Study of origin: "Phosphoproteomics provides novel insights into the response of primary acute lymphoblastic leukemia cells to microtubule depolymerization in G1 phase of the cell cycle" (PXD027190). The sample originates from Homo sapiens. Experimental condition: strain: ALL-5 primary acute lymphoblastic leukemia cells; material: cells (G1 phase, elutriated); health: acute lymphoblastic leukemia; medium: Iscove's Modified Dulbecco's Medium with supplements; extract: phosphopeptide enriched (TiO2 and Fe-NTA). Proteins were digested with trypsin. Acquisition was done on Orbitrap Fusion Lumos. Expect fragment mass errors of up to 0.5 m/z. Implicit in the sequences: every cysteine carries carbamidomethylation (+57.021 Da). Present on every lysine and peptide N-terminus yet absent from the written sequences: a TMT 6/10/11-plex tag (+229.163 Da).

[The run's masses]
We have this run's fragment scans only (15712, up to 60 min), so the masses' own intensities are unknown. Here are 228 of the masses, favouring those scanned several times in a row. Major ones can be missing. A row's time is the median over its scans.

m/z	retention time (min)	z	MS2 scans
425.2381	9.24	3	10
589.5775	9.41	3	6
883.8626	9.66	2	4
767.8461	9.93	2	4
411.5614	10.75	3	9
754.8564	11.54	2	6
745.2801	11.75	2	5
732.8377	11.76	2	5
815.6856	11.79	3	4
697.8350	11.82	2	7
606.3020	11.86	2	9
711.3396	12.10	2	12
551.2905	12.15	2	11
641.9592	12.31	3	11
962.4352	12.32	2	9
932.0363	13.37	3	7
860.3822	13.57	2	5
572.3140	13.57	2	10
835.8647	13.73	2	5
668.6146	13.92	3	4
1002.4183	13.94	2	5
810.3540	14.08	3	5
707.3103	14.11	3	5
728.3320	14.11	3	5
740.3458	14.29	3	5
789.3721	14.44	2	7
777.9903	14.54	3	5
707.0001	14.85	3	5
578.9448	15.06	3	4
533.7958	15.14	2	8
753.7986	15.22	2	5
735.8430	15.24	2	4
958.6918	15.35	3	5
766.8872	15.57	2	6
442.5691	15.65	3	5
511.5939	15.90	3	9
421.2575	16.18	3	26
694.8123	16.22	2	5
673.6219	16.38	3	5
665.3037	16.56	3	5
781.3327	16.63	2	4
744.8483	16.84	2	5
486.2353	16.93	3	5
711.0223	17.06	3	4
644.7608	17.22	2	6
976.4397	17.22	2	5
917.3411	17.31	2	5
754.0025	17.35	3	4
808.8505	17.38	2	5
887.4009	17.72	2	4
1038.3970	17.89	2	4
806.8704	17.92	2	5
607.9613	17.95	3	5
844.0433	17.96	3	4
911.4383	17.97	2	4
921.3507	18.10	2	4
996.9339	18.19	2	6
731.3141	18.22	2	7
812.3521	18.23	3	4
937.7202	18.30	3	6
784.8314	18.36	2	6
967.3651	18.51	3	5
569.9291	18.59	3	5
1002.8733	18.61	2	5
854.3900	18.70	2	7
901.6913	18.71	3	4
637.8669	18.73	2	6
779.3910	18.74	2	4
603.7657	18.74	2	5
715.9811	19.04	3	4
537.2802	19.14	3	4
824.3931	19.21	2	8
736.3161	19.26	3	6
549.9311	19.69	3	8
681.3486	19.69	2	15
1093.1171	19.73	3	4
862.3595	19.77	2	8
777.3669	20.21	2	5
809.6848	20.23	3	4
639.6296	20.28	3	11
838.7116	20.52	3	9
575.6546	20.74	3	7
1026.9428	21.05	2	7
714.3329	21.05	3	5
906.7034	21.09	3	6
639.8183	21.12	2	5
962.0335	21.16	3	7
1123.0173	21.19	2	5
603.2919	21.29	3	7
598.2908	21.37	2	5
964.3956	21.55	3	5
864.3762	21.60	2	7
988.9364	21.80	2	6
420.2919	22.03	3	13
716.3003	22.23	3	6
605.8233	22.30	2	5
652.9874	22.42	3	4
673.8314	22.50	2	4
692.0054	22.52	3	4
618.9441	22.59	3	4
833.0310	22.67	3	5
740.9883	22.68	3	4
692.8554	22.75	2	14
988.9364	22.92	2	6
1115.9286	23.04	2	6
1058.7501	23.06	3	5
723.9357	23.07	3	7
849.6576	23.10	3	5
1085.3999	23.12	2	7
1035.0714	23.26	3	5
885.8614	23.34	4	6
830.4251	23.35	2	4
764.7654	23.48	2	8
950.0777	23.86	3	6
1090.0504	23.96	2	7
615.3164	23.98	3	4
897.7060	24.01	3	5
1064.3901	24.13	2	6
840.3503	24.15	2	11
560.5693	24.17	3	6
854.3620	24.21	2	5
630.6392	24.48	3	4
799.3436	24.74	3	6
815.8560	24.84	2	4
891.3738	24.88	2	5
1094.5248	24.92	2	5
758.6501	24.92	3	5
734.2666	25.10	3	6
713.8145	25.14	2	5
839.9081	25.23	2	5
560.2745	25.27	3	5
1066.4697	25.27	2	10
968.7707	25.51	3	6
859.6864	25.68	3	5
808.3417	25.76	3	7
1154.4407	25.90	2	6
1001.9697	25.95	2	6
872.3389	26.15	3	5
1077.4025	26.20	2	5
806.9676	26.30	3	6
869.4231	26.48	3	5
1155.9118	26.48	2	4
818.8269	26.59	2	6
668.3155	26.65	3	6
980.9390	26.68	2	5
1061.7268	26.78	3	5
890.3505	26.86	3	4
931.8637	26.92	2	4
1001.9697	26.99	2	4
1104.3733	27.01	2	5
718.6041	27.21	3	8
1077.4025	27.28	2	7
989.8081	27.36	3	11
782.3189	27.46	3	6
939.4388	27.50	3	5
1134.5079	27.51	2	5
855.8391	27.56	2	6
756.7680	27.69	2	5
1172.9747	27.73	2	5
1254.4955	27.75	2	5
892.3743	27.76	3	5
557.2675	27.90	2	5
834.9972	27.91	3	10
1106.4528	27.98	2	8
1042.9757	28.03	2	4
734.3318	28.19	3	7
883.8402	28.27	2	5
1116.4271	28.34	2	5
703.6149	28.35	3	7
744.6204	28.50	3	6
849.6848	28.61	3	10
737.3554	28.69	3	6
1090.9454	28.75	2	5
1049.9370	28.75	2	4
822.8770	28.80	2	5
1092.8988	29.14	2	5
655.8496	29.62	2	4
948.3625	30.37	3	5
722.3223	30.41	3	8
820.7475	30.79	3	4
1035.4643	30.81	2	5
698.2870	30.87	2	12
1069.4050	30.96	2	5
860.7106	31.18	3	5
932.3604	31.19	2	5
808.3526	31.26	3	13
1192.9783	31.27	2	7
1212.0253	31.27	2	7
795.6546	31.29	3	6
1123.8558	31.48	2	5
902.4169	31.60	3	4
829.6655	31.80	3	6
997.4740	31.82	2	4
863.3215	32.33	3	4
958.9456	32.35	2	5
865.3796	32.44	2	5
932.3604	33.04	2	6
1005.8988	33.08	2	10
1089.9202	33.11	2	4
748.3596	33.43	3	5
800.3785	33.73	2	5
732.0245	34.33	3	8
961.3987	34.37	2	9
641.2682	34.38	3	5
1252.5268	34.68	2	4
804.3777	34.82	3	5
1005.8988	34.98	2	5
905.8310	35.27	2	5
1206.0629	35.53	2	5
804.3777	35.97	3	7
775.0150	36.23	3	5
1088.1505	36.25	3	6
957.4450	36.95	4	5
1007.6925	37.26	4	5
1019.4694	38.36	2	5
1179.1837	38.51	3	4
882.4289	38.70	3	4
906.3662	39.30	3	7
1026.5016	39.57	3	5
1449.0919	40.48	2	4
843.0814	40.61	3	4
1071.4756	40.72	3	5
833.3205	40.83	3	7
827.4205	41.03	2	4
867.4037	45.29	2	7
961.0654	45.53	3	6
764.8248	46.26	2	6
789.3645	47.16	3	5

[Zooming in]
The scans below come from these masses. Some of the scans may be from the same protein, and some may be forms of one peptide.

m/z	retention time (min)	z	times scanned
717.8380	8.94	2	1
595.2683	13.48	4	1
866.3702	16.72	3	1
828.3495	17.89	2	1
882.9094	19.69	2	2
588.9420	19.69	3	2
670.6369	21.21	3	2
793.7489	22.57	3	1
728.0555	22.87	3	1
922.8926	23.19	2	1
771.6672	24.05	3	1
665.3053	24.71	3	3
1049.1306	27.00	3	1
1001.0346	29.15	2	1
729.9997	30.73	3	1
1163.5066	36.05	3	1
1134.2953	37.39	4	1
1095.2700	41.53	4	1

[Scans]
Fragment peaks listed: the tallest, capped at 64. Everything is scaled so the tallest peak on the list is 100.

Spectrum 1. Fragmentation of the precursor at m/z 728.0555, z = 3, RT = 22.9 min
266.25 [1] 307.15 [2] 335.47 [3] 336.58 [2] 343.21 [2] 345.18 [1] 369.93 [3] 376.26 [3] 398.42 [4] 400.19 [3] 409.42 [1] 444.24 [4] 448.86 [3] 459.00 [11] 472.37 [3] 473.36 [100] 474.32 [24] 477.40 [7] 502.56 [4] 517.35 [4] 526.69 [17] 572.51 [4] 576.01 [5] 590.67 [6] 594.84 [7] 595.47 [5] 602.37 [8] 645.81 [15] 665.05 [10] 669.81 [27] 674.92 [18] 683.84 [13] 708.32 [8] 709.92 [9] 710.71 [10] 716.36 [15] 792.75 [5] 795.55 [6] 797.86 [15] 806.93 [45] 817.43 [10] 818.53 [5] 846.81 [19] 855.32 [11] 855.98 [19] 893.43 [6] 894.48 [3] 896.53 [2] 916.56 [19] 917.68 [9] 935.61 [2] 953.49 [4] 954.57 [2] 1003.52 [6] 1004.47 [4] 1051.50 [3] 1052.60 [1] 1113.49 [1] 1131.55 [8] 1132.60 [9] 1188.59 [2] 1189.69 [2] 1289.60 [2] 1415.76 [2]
Match: ISTASQVSQGTGS(+79.97)PVPK, 99%
Labelled peaks:
473.36	y2
806.93	b15-98^2
474.32	y2 M+1
916.56	b7
526.69	y8^2
645.81	b11^2
683.84	y11^2
855.32	b15^2 or b16-98^2
459.00	b7^2
665.05	b12-18^2
817.43	b6
917.68	b7 M+1
1131.55	b9
602.37	b4
708.32	b13-98^2
477.40	y8-98^2
594.84	b10^2
795.55	y6-98
1003.52	b8
893.43	y6
517.35	y8-18^2
502.56	b8^2
572.51	y3
1004.47	b8 M+1
953.49	y8-98
398.42	y6-98^2
335.47	y4^2
369.93	y5-98^2
376.26	y1
1051.50	y8
448.86	y7-98^2
894.48	y6 M+1
343.21	b1
896.53	y7-98
1415.76	b13-98
1188.59	b10
1189.69	b10 M+1
954.57	y8-98 M+1
1289.60	b11
1052.60	y8 M+1

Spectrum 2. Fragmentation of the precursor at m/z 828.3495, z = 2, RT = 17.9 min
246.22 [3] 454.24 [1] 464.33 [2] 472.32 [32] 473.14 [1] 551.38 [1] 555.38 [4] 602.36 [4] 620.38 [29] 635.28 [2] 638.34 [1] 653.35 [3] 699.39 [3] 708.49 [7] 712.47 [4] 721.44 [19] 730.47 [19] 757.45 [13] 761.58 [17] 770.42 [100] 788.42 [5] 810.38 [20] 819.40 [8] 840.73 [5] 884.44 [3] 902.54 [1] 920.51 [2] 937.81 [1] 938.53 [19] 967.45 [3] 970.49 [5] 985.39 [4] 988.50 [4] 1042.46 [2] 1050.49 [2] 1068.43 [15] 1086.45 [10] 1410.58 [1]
Match: AYSS(+79.97)PSTT(+79.97)PEAR, 85%; AYSSPS(+79.97)TT(+79.97)PEAR, 10%
These differ only in where the modification sits.
Labelled peaks (first sequence):
472.32	y4
620.38	b4-98
938.53	y8
1086.45	b8-98
819.40	p-18^2
840.73	y8-98
985.39	b7-18
555.38	y5-98
246.22	y2
653.35	y5
884.44	b6-18
464.33	b2
920.51	y8-18
1410.58	b10
473.14	y4 M+1
902.54	b6
551.38	b3

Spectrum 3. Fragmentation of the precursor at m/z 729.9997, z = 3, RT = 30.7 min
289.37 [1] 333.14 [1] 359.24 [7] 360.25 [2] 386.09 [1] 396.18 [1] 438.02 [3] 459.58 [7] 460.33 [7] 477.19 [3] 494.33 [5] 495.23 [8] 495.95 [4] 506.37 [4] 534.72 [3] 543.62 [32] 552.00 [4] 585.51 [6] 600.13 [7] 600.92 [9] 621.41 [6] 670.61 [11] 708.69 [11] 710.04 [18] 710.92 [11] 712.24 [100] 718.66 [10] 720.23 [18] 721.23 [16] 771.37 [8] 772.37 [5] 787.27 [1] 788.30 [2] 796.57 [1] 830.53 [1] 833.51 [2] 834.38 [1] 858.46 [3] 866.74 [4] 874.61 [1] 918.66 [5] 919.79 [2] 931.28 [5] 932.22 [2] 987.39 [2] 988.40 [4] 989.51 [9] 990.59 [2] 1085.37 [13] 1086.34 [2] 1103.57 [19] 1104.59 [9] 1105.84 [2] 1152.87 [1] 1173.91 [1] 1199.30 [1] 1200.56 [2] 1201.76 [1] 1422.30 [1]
Match: QNLWFANPGGSNS(+79.97)M(+15.99)PSR, 85%; QNLWFANPGGS(+79.97)NSM(+15.99)PSR, 10%
These differ only in where the modification sits.
Labelled peaks (first sequence):
543.62	y10^2
1103.57	b7
1085.37	y10
989.51	b6
600.92	b8^2
1104.59	b7 M+1
771.37	b4
359.24	y3
600.13	y11^2
585.51	b3
918.66	b5
494.33	y10-98^2
931.28	y8
988.40	y9
506.37	y4
990.59	b6 M+1
919.79	b5 M+1
360.25	y3 M+1
932.22	y8 M+1
987.39	y10-98
1086.34	y10 M+1
787.27	y6

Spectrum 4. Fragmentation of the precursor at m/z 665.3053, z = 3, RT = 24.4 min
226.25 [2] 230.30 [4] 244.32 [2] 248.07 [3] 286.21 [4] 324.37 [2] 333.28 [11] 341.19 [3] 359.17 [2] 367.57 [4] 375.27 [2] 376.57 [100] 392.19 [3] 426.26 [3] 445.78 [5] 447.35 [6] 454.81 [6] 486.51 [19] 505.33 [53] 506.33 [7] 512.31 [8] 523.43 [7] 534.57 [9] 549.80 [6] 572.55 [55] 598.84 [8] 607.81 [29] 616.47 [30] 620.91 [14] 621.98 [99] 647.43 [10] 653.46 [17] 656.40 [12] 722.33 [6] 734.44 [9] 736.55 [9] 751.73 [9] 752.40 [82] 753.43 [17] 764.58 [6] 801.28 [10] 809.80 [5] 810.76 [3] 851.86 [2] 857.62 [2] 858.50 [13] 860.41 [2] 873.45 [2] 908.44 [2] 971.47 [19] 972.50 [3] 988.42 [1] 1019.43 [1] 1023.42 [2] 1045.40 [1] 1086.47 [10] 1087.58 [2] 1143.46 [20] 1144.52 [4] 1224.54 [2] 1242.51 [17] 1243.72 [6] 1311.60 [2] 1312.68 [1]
Match: SQS(+79.97)MDIDGVSCEK, 70%; S(+79.97)QSMDIDGVSCEK, 25%
These differ only in where the modification sits.
Labelled peaks (first sequence):
376.57	y4^2
621.98	b9^2
752.40	y4
572.55	b8^2
505.33	y2
616.47	b10-98^2
1143.46	b8
486.51	b6^2
971.47	b6
1242.51	b9
753.43	y4 M+1
656.40	b10-18^2
333.28	y3^2
647.43	y3-18
1086.47	b7
801.28	b12-18^2 or b12-17^2
736.55	b11-18^2
734.44	y4-18
512.31	y7^2
523.43	b8-98^2
506.33	y2 M+1
454.81	y6^2
445.78	y6-18^2
809.80	b12^2
426.26	y5^2
972.50	b6 M+1
1311.60	b10-18
908.44	y6
359.17	y1-17
1087.58	b7 M+1
1023.42	y7
873.45	b6-98
988.42	b7-98
1045.40	b8-98
1312.68	b10-18 M+1

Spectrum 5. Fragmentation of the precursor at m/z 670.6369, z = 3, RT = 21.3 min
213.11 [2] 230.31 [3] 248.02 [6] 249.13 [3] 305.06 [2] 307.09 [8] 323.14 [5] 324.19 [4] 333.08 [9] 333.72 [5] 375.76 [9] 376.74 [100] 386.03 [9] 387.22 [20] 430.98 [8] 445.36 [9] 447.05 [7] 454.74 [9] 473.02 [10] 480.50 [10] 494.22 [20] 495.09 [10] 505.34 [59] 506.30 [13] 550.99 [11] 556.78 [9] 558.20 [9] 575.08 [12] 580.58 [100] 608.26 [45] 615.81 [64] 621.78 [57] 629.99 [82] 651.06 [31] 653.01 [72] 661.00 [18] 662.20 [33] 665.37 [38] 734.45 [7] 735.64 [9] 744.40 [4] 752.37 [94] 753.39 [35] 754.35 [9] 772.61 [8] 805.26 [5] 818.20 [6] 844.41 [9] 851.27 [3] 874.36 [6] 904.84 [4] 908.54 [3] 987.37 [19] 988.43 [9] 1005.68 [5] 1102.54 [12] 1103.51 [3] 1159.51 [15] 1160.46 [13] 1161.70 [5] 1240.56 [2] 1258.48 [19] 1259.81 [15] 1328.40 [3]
Match: S(+79.97)QSM(+15.99)DIDGVSCEK, 60%; SQS(+79.97)M(+15.99)DIDGVSCEK, 35%
These differ only in where the modification sits.
Labelled peaks (first sequence):
376.74	y4^2
580.58	b8^2
752.37	y4
629.99	b9^2
505.34	y2
665.37	y3
494.22	b6^2
987.37	b6
1258.48	b9
1159.51	b8
1160.46	b8 M+1
506.30	y2 M+1
1102.54	b7
988.43	b6 M+1
445.36	b6-98^2
454.74	y6^2
874.36	b5
744.40	b11-18^2
908.54	y6
1103.51	b7 M+1
1240.56	b9-18

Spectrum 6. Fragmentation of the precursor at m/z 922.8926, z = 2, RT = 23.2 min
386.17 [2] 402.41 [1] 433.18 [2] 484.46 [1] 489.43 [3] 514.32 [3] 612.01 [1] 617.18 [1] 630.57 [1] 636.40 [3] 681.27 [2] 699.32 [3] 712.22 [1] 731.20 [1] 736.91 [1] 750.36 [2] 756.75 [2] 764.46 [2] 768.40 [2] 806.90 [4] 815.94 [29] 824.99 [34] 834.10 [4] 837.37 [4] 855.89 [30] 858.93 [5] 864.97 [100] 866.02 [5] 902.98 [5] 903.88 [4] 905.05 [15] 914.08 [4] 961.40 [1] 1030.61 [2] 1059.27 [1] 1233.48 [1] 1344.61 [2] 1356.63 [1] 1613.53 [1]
Match: SS(+79.97)QSS(+79.97)SQQFSGIGR, 30%; SS(+79.97)QSSS(+79.97)QQFSGIGR, 25%; S(+79.97)SQSS(+79.97)SQQFSGIGR, 15%; S(+79.97)SQSSS(+79.97)QQFSGIGR, 15%; something else, 15%
These differ only in where the modification sits.
Labelled peaks (first sequence):
914.08	p-18^2
489.43	y5
514.32	b3-98
636.40	y6
699.32	b4
764.46	y7
386.17	b2-98
768.40	b5-98
1356.63	b9

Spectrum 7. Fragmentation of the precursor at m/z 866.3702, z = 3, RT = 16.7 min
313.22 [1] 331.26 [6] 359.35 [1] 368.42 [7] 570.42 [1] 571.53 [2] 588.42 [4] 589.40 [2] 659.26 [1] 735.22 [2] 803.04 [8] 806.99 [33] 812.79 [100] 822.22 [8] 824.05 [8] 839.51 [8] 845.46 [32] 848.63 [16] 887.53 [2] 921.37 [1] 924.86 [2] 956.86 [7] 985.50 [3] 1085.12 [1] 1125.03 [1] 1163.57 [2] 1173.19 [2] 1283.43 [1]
Match: TTSS(+79.97)ANNPNLM(+15.99)YQDECDRR, 35%; TTS(+79.97)SANNPNLM(+15.99)YQDECDRR, 25%; T(+79.97)TSSANNPNLM(+15.99)YQDECDRR, 15%; TT(+79.97)SSANNPNLM(+15.99)YQDECDRR, 10%
These differ only in where the modification sits.
Labelled peaks (first sequence):
806.99	y12^2
368.42	y5^2
956.86	y15^2
985.50	b7
887.53	b7-98
735.22	y5

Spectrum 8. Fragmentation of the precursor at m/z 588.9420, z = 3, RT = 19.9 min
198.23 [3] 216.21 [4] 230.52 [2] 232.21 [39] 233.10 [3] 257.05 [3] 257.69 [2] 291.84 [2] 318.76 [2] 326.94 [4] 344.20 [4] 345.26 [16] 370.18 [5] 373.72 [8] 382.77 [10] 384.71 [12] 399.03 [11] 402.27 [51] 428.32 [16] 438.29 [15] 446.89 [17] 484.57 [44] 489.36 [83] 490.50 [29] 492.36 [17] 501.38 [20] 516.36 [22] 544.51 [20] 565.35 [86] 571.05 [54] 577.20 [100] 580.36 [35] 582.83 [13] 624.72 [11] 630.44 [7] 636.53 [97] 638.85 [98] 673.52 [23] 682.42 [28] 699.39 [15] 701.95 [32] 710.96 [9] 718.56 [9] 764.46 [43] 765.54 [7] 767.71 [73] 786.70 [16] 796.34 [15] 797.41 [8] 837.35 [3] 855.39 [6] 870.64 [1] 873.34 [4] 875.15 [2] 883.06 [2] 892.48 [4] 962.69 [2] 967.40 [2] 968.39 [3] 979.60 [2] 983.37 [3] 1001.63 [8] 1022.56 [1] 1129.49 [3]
Match: SS(+79.97)QSSSQQFSGIGR, 60%; S(+79.97)SQSSSQQFSGIGR, 30%; SSQS(+79.97)SSQQFSGIGR, 5%
These differ only in where the modification sits.
Labelled peaks (first sequence):
577.20	y11^2
638.85	b9^2
636.53	y6
565.35	b8^2
489.36	y5
767.71	b12^2
402.27	y4
764.46	y7
232.21	y2
701.95	b11-18^2
682.42	b10^2 or b4-17
673.52	b10-18^2
516.36	b8-98^2
501.38	b7^2
446.89	y8^2
492.36	b7-18^2
345.26	y3
796.34	b13^2
699.39	b4
382.77	y7^2
718.56	b12-98^2
710.96	b11^2
765.54	y7 M+1
855.39	b6-18
892.48	y8
873.34	b6
1129.49	b8
318.76	y6^2
979.60	y9

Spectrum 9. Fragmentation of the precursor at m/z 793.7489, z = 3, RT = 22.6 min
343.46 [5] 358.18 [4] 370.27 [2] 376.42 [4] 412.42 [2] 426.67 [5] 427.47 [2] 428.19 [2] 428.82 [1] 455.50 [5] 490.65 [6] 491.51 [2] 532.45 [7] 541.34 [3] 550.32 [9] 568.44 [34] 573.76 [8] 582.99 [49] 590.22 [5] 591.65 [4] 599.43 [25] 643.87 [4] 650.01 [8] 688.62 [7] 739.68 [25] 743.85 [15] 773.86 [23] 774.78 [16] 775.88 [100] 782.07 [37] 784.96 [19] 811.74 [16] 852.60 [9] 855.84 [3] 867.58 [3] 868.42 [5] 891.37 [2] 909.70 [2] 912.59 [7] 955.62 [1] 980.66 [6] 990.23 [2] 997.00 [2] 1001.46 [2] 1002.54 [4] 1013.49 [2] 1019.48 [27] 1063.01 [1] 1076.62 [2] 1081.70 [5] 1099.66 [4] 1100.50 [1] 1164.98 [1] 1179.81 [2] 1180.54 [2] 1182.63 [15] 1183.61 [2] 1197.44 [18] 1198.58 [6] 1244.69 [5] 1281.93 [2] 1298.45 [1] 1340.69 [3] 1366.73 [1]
Match: QPGQVIGATTPSTGS(+79.97)PTNK, 95%
Labelled peaks:
582.99	b10-18^2
739.68	b5
599.43	y9^2
1197.44	y9
1182.63	b10
550.32	y9-98^2
852.60	b6
650.01	y10^2
688.62	y4
912.59	y6
532.45	b9-18^2
980.66	b8
1198.58	y9 M+1
455.50	b2
1081.70	b9
591.65	y3
1099.66	y9-98
376.42	y1
541.34	b9^2
1013.49	y7
1183.61	b10 M+1

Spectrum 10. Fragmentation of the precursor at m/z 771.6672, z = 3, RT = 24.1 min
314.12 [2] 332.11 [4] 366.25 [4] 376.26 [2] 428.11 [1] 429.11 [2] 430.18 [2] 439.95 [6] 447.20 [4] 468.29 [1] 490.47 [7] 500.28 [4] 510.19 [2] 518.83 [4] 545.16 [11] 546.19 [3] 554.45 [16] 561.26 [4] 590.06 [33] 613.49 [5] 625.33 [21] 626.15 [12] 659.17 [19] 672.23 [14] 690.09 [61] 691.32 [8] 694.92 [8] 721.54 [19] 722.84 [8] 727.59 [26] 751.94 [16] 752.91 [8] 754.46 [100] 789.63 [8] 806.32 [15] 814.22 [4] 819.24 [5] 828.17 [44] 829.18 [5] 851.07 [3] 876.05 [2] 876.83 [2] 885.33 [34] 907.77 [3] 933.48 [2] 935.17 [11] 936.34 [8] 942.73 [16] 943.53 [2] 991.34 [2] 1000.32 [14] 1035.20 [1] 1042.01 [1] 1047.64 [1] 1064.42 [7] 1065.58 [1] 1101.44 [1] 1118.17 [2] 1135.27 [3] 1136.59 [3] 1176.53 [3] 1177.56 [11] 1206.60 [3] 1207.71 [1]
Match: NGVIQHTGAAAEEFNDDT(+79.97)D, 99%
Labelled peaks:
754.46	b13^2
690.09	b12^2
828.17	b14^2
885.33	b15^2
590.06	b10^2
625.33	b11^2
659.17	y5
554.45	b9^2
942.73	b16^2
806.32	y6
1000.32	b17^2
545.16	y4
935.17	y7
1064.42	y8
490.47	b7^2
439.95	b6^2
613.49	b4
518.83	b8^2
500.28	b3
447.20	y4-98
561.26	y5-98
332.11	y3-98
1135.27	y9
851.07	y15^2
1206.60	y10
546.19	y4 M+1
430.18	y3
1065.58	y8 M+1
1207.71	y10 M+1

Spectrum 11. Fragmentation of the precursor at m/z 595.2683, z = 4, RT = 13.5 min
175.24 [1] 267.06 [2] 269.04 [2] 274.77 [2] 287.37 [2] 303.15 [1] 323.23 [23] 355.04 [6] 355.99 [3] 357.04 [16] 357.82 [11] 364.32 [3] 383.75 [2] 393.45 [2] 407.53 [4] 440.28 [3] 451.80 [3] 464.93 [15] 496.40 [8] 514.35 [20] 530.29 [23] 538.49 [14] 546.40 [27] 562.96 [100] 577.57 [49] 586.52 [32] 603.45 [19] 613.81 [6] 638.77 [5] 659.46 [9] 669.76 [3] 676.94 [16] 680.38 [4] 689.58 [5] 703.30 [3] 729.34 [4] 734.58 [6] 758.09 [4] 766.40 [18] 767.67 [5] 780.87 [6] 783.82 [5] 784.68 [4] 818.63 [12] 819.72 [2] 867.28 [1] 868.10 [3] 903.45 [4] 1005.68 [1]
Match: GRSDS(+79.97)VDYGQTHYYHQR, 95%
Labelled peaks:
586.52	b8-18^2 or y9-18^2
546.40	b8-98^2
530.29	b3
323.23	b4^2
603.45	y4
766.40	y5
676.94	y10^2
464.93	b7-98^2
538.49	b12^3
818.63	y13-98^2
734.58	y11^2
783.82	y12^2
689.58	b11-98^2
638.77	b10-98^2
407.53	b6-98^2
758.09	b12-98^2
903.45	y6
440.28	y3
287.37	b1
383.75	y5^2
303.15	y2
175.24	y1

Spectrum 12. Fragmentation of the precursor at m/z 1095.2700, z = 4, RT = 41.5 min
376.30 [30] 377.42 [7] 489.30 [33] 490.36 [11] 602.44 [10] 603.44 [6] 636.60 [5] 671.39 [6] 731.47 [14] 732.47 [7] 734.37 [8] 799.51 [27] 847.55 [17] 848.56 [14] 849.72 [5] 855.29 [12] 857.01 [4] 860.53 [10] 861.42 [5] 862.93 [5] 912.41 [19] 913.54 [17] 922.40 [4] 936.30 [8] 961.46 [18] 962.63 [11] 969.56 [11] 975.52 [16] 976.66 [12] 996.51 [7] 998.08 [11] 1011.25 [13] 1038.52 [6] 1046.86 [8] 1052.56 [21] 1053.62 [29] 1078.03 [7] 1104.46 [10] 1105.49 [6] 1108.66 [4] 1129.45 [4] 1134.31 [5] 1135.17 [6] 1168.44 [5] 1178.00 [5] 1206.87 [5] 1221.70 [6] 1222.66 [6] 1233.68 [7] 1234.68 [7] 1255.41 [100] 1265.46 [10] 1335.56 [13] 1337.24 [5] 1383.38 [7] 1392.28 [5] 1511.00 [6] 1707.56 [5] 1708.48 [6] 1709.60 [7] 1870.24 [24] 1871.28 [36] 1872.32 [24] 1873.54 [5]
Match: TFQQIQEEEDDDYPGSYS(+79.97)PQDPSAGPLLTEELIK, 65%; TFQQIQEEEDDDYPGSYSPQDPS(+79.97)AGPLLTEELIK, 15%; TFQQIQEEEDDDYPGS(+79.97)YSPQDPSAGPLLTEELIK, 10%; TFQQIQEEEDDDY(+79.97)PGSYSPQDPSAGPLLTEELIK, 5%
These differ only in where the modification sits.
Labelled peaks (first sequence):
489.30	y2
376.30	y1
1052.56	y17^2
961.46	y6
847.55	b5
975.52	b6
731.47	y4
976.66	b6 M+1
962.63	y6 M+1
490.36	y2 M+1
860.53	y5
1104.46	b7
602.44	y3
734.37	b4
1233.68	b8
732.47	y4 M+1
377.42	y1 M+1
1234.68	b8 M+1
1105.49	b7 M+1
671.39	y10^2
861.42	y5 M+1
1134.31	y18^2

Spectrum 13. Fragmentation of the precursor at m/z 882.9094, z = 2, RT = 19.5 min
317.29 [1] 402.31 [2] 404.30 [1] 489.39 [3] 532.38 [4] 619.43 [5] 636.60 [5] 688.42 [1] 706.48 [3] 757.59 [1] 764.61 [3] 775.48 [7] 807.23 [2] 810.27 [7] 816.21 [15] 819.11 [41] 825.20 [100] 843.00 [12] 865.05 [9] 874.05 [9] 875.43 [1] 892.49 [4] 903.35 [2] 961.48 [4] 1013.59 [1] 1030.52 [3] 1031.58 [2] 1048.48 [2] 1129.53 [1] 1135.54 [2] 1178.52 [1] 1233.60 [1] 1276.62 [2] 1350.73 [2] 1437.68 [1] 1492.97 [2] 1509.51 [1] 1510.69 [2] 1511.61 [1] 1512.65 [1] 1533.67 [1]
Match: SSQSSS(+79.97)QQFSGIGR, 95%
Labelled peaks:
874.05	p-18^2
775.48	b6-98
636.60	y6
892.49	y8
961.48	y9-98
532.38	b3
489.39	y5
706.48	b5
764.61	y7
1135.54	y11-98
903.35	b7-98
1492.97	b13-98
1350.73	y13-98
1031.58	b8-98
1276.62	b9
402.31	y4
404.30	b2
317.29	b1
688.42	b5-18

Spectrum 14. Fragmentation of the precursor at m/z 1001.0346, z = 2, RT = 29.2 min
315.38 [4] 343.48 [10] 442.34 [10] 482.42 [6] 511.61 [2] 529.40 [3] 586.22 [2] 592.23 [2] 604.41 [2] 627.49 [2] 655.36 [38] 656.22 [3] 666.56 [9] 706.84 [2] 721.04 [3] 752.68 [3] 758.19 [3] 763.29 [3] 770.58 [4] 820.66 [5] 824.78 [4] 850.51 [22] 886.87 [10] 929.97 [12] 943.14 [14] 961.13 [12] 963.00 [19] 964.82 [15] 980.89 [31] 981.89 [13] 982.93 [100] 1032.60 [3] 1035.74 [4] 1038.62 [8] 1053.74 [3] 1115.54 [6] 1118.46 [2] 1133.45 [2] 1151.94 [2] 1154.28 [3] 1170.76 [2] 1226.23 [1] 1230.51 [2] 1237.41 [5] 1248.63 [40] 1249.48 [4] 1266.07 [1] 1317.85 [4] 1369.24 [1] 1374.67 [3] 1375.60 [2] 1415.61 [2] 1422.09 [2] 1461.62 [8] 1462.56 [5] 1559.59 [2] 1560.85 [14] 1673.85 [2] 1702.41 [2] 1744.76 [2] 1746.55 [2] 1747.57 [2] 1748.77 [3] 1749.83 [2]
Match: IVSGS(+79.97)PISTPSPSPLPR, 75%; IVSGSPIS(+79.97)TPSPSPLPR, 15%; IVSGSPIST(+79.97)PSPSPLPR, 5%
These differ only in where the modification sits.
Labelled peaks (first sequence):
1248.63	y12 or b10
655.36	b5-98
850.51	b6 or y8
1560.85	y16-98
442.34	b2
343.48	b1
666.56	y6
1038.62	y10
482.42	y4
315.38	a1
1053.74	b9-98
1032.60	b8-18
1374.67	y14-98
529.40	b3
752.68	b6-98
656.22	b5-98 M+1
1415.61	y13
1375.60	y14-98 M+1

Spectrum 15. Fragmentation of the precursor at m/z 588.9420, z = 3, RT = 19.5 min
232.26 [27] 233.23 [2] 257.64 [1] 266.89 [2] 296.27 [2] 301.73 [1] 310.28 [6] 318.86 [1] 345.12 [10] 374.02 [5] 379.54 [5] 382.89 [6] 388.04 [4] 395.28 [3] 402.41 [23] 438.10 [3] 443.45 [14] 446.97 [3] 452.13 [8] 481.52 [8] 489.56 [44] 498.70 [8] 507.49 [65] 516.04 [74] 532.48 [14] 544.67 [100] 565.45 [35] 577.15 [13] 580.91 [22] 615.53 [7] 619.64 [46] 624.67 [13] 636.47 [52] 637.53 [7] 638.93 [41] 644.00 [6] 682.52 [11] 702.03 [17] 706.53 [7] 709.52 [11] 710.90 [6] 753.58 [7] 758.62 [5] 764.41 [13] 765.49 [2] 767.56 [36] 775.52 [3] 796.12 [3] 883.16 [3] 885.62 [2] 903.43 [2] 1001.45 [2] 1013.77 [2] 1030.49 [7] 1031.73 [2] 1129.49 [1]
The same neutral mass as scan 13, in a different charge state and at about the same time. Recurring here: scan 13's b3, b5, y4, y5, y6 and y7.
Match: SSQSSS(+79.97)QQFSGIGR, 70%; SSQSS(+79.97)SQQFSGIGR, 20%
These differ only in where the modification sits.
Labelled peaks (first sequence):
636.47	y6
619.64	b4
489.56	y5
638.93	b9^2
767.56	b12^2
565.45	b8^2
232.26	y2
402.41	y4
702.03	b11-18^2
532.48	b3
764.41	y7
682.52	b10^2
481.52	y9-98^2
706.53	b5
637.53	y6 M+1
382.89	y7^2
710.90	b11^2
374.02	y7-18^2
758.62	b12-18^2
796.12	b13^2
446.97	y8^2
775.52	b6-98
765.49	y7 M+1

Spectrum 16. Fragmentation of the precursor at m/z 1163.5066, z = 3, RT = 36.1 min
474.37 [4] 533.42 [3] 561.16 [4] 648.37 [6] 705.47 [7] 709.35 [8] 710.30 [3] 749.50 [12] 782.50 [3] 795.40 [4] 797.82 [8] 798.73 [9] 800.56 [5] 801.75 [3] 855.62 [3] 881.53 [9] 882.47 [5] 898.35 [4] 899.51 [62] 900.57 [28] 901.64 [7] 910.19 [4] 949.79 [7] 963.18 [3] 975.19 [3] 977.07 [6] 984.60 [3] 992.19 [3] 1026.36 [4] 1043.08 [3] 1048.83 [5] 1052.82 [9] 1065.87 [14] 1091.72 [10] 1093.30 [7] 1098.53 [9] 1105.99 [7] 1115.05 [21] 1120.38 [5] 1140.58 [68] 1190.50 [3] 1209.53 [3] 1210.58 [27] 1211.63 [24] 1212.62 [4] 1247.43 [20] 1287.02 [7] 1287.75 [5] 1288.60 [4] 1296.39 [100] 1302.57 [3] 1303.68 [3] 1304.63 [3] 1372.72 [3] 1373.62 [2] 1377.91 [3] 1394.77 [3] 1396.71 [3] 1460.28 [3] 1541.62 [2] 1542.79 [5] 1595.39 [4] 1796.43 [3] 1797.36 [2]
Match: DEPQTVPDVPSFGES(+79.97)PPLS(+79.97)PIDM(+15.99)DTQER, 85%; DEPQTVPDVPS(+79.97)FGESPPLS(+79.97)PIDM(+15.99)DTQER, 10%
These differ only in where the modification sits.
Labelled peaks (first sequence):
1296.39	y23-98^2
899.51	b6
900.57	b6 M+1
1210.58	b9
1211.63	b9 M+1
1247.43	y21^2
749.50	y12^2
1091.72	y18^2
881.53	y14^2 or b6-18
1052.82	b18-98^2
797.82	y13^2
648.37	y5
1120.38	y9
800.56	b5
474.37	b2
795.40	y6
1302.57	y11-98
533.42	y4
801.75	b5 M+1
1394.77	b11
1541.62	b12

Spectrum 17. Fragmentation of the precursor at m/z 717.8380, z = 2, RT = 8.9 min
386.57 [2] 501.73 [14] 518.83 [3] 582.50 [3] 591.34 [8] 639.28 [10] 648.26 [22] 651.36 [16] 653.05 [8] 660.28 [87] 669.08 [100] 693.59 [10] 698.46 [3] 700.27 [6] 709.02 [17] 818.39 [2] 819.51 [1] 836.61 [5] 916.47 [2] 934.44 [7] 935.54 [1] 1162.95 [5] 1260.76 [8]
Match: RDSAS(+79.97)YRDR, 45%; RDS(+79.97)ASYRDR, 35%; RDSASY(+79.97)RDR, 10%
These differ only in where the modification sits.
Labelled peaks (first sequence):
669.08	p-98^2
709.02	p-18^2
501.73	b2
1260.76	b8
591.34	y4-18
934.44	y7
1162.95	b8-98
836.61	y7-98
386.57	b1
916.47	y7-18
935.54	y7 M+1

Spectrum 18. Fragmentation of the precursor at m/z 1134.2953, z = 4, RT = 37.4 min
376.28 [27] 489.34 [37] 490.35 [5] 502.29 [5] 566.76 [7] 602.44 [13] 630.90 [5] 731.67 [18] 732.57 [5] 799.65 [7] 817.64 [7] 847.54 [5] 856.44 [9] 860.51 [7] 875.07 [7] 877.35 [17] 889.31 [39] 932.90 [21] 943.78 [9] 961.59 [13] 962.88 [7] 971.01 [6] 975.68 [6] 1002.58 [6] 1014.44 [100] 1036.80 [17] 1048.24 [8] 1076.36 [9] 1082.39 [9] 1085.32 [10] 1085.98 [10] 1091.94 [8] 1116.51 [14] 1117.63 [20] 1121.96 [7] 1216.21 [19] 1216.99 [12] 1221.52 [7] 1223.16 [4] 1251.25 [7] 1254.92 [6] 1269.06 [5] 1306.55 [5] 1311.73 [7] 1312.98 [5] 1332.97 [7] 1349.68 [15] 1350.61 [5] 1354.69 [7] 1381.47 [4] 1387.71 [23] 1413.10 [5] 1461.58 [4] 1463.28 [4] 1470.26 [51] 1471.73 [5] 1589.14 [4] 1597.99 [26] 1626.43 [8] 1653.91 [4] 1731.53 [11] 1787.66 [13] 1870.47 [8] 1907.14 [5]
Match: RTFQQIQEEEDDDYPGSYS(+79.97)PQDPSAGPLLTEELIK, 55%; RTFQQIQEEEDDDYPGSYSPQDPS(+79.97)AGPLLTEELIK, 25%; RTFQQIQEEEDDDYPGSY(+79.97)SPQDPSAGPLLTEELIK, 5%; RTFQQIQEEEDDDYPGS(+79.97)YSPQDPSAGPLLTEELIK, 5%
These differ only in where the modification sits.
Labelled peaks (first sequence):
1014.44	b14^2
489.34	y2
376.28	y1
932.90	b13^2
1216.21	b18^2
731.67	y4
1787.66	b29^2
961.59	y6
602.44	y3
1085.32	y18-98^2
856.44	y14^2
875.07	b12^2
860.51	y5
817.64	b11^2
1254.92	y21^2
975.68	a6
490.35	y2 M+1
630.90	b8^2
732.57	y4 M+1
502.29	b6^2

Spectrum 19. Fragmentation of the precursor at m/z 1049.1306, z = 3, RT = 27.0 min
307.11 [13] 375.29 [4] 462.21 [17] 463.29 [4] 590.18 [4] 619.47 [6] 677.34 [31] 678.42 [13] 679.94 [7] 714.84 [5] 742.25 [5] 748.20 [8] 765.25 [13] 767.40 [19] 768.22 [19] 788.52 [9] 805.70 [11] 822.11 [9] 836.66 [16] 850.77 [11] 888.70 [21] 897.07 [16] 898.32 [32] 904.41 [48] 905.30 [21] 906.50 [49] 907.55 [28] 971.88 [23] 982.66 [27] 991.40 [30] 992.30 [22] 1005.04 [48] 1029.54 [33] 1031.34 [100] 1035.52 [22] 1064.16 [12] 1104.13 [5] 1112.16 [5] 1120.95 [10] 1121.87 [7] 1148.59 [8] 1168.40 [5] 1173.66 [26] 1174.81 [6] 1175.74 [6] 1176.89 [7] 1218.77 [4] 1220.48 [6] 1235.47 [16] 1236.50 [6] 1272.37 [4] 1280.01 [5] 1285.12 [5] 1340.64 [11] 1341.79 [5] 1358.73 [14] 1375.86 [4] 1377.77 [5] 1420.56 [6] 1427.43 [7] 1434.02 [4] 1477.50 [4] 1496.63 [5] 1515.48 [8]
Match: SQSSEGVSS(+79.97)LSSS(+79.97)PSNSLETQSQSLSR, 50%; SQSSEGVSSLS(+79.97)SS(+79.97)PSNSLETQSQSLSR, 15%; SQSSEGVSSLSS(+79.97)S(+79.97)PSNSLETQSQSLSR, 5%; SQSSEGVS(+79.97)SLSSS(+79.97)PSNSLETQSQSLSR, 5%; something else, 25%
These differ only in where the modification sits.
Labelled peaks (first sequence):
906.50	y8
904.41	b7
677.34	y6
991.40	b8
907.55	y8 M+1
1173.66	b10-98
1035.52	y9
992.30	b8 M+1
905.30	b7 M+1
767.40	y14^2
462.21	y4
1235.47	y11 or b21^2
1358.73	b11
678.42	y6 M+1
850.77	y15^2
1340.64	b11-18
1120.95	b19^2
1148.59	y10
748.20	b5
1174.81	b10-98 M+1
619.47	b4
1341.79	b11-18 M+1
375.29	y3
590.18	y5
463.29	y4 M+1

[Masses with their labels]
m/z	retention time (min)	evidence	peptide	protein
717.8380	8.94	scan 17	RDSAS(+79.97)YRDR (site uncertain)	DDX17
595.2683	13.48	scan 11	GRSDS(+79.97)VDYGQTHYYHQR	SAMD4A
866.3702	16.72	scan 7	TTSS(+79.97)ANNPNLM(+15.99)YQDECDRR (site uncertain)	DDX17
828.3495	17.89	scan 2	AYSS(+79.97)PSTT(+79.97)PEAR (site uncertain)	SAMD4A
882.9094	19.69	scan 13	SSQSSS(+79.97)QQFSGIGR	DDX17
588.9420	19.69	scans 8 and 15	SSQSSS(+79.97)QQFSGIGR (site uncertain)	DDX17
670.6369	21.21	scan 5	S(+79.97)QSM(+15.99)DIDGVSCEK (site uncertain)	UBE4B
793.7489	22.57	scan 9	QPGQVIGATTPSTGS(+79.97)PTNK	YEATS2
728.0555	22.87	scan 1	ISTASQVSQGTGS(+79.97)PVPK	YEATS2
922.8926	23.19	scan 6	SS(+79.97)QSS(+79.97)SQQFSGIGR (site uncertain)	DDX17
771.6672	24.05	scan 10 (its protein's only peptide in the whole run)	NGVIQHTGAAAEEFNDDT(+79.97)D	RNF139 (rests on one peptide)
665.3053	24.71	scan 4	SQS(+79.97)MDIDGVSCEK (site uncertain)	UBE4B
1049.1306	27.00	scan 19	SQSSEGVSS(+79.97)LSSS(+79.97)PSNSLETQSQSLSR (uncertain)	UBE4B, if the peptide is right
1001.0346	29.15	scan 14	IVSGS(+79.97)PISTPSPSPLPR (site uncertain)	YEATS2
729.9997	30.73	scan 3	QNLWFANPGGSNS(+79.97)M(+15.99)PSR (site uncertain)	SAMD4A
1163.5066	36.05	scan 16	DEPQTVPDVPSFGES(+79.97)PPLS(+79.97)PIDM(+15.99)DTQER (site uncertain)	JUND
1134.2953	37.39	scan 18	RTFQQIQEEEDDDYPGSYS(+79.97)PQDPSAGPLLTEELIK (site uncertain)	RPRD1B
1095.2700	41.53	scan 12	TFQQIQEEEDDDYPGSYS(+79.97)PQDPSAGPLLTEELIK (site uncertain)	RPRD1B

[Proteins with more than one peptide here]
- Scans 1, 9 and 14: 3 peptides of YEATS domain-containing protein 2 (YEATS2, Q9ULM3). These scans cover residues 461-477 and 505-540 of its 1422 residues.
- Scans 2, 3 and 11: 3 peptides of Protein Smaug homolog 1 (SAMD4A, Q9UPU9). These scans cover residues 164-180, 417-428 and 639-655 of its 718 residues.
- Scans 6, 7, 8, 13, 15 and 17: 3 peptides of Probable ATP-dependent RNA helicase DDX17 (DDX17, Q92841). These scans cover residues 569-587, 597-605 and 671-684 of its 729 residues.
- Scans 12 and 18: 2 peptides of Regulation of nuclear pre-mRNA domain-containing protein 1B (RPRD1B, Q9NQG5). These scans cover residues 148-182 of its 326 residues.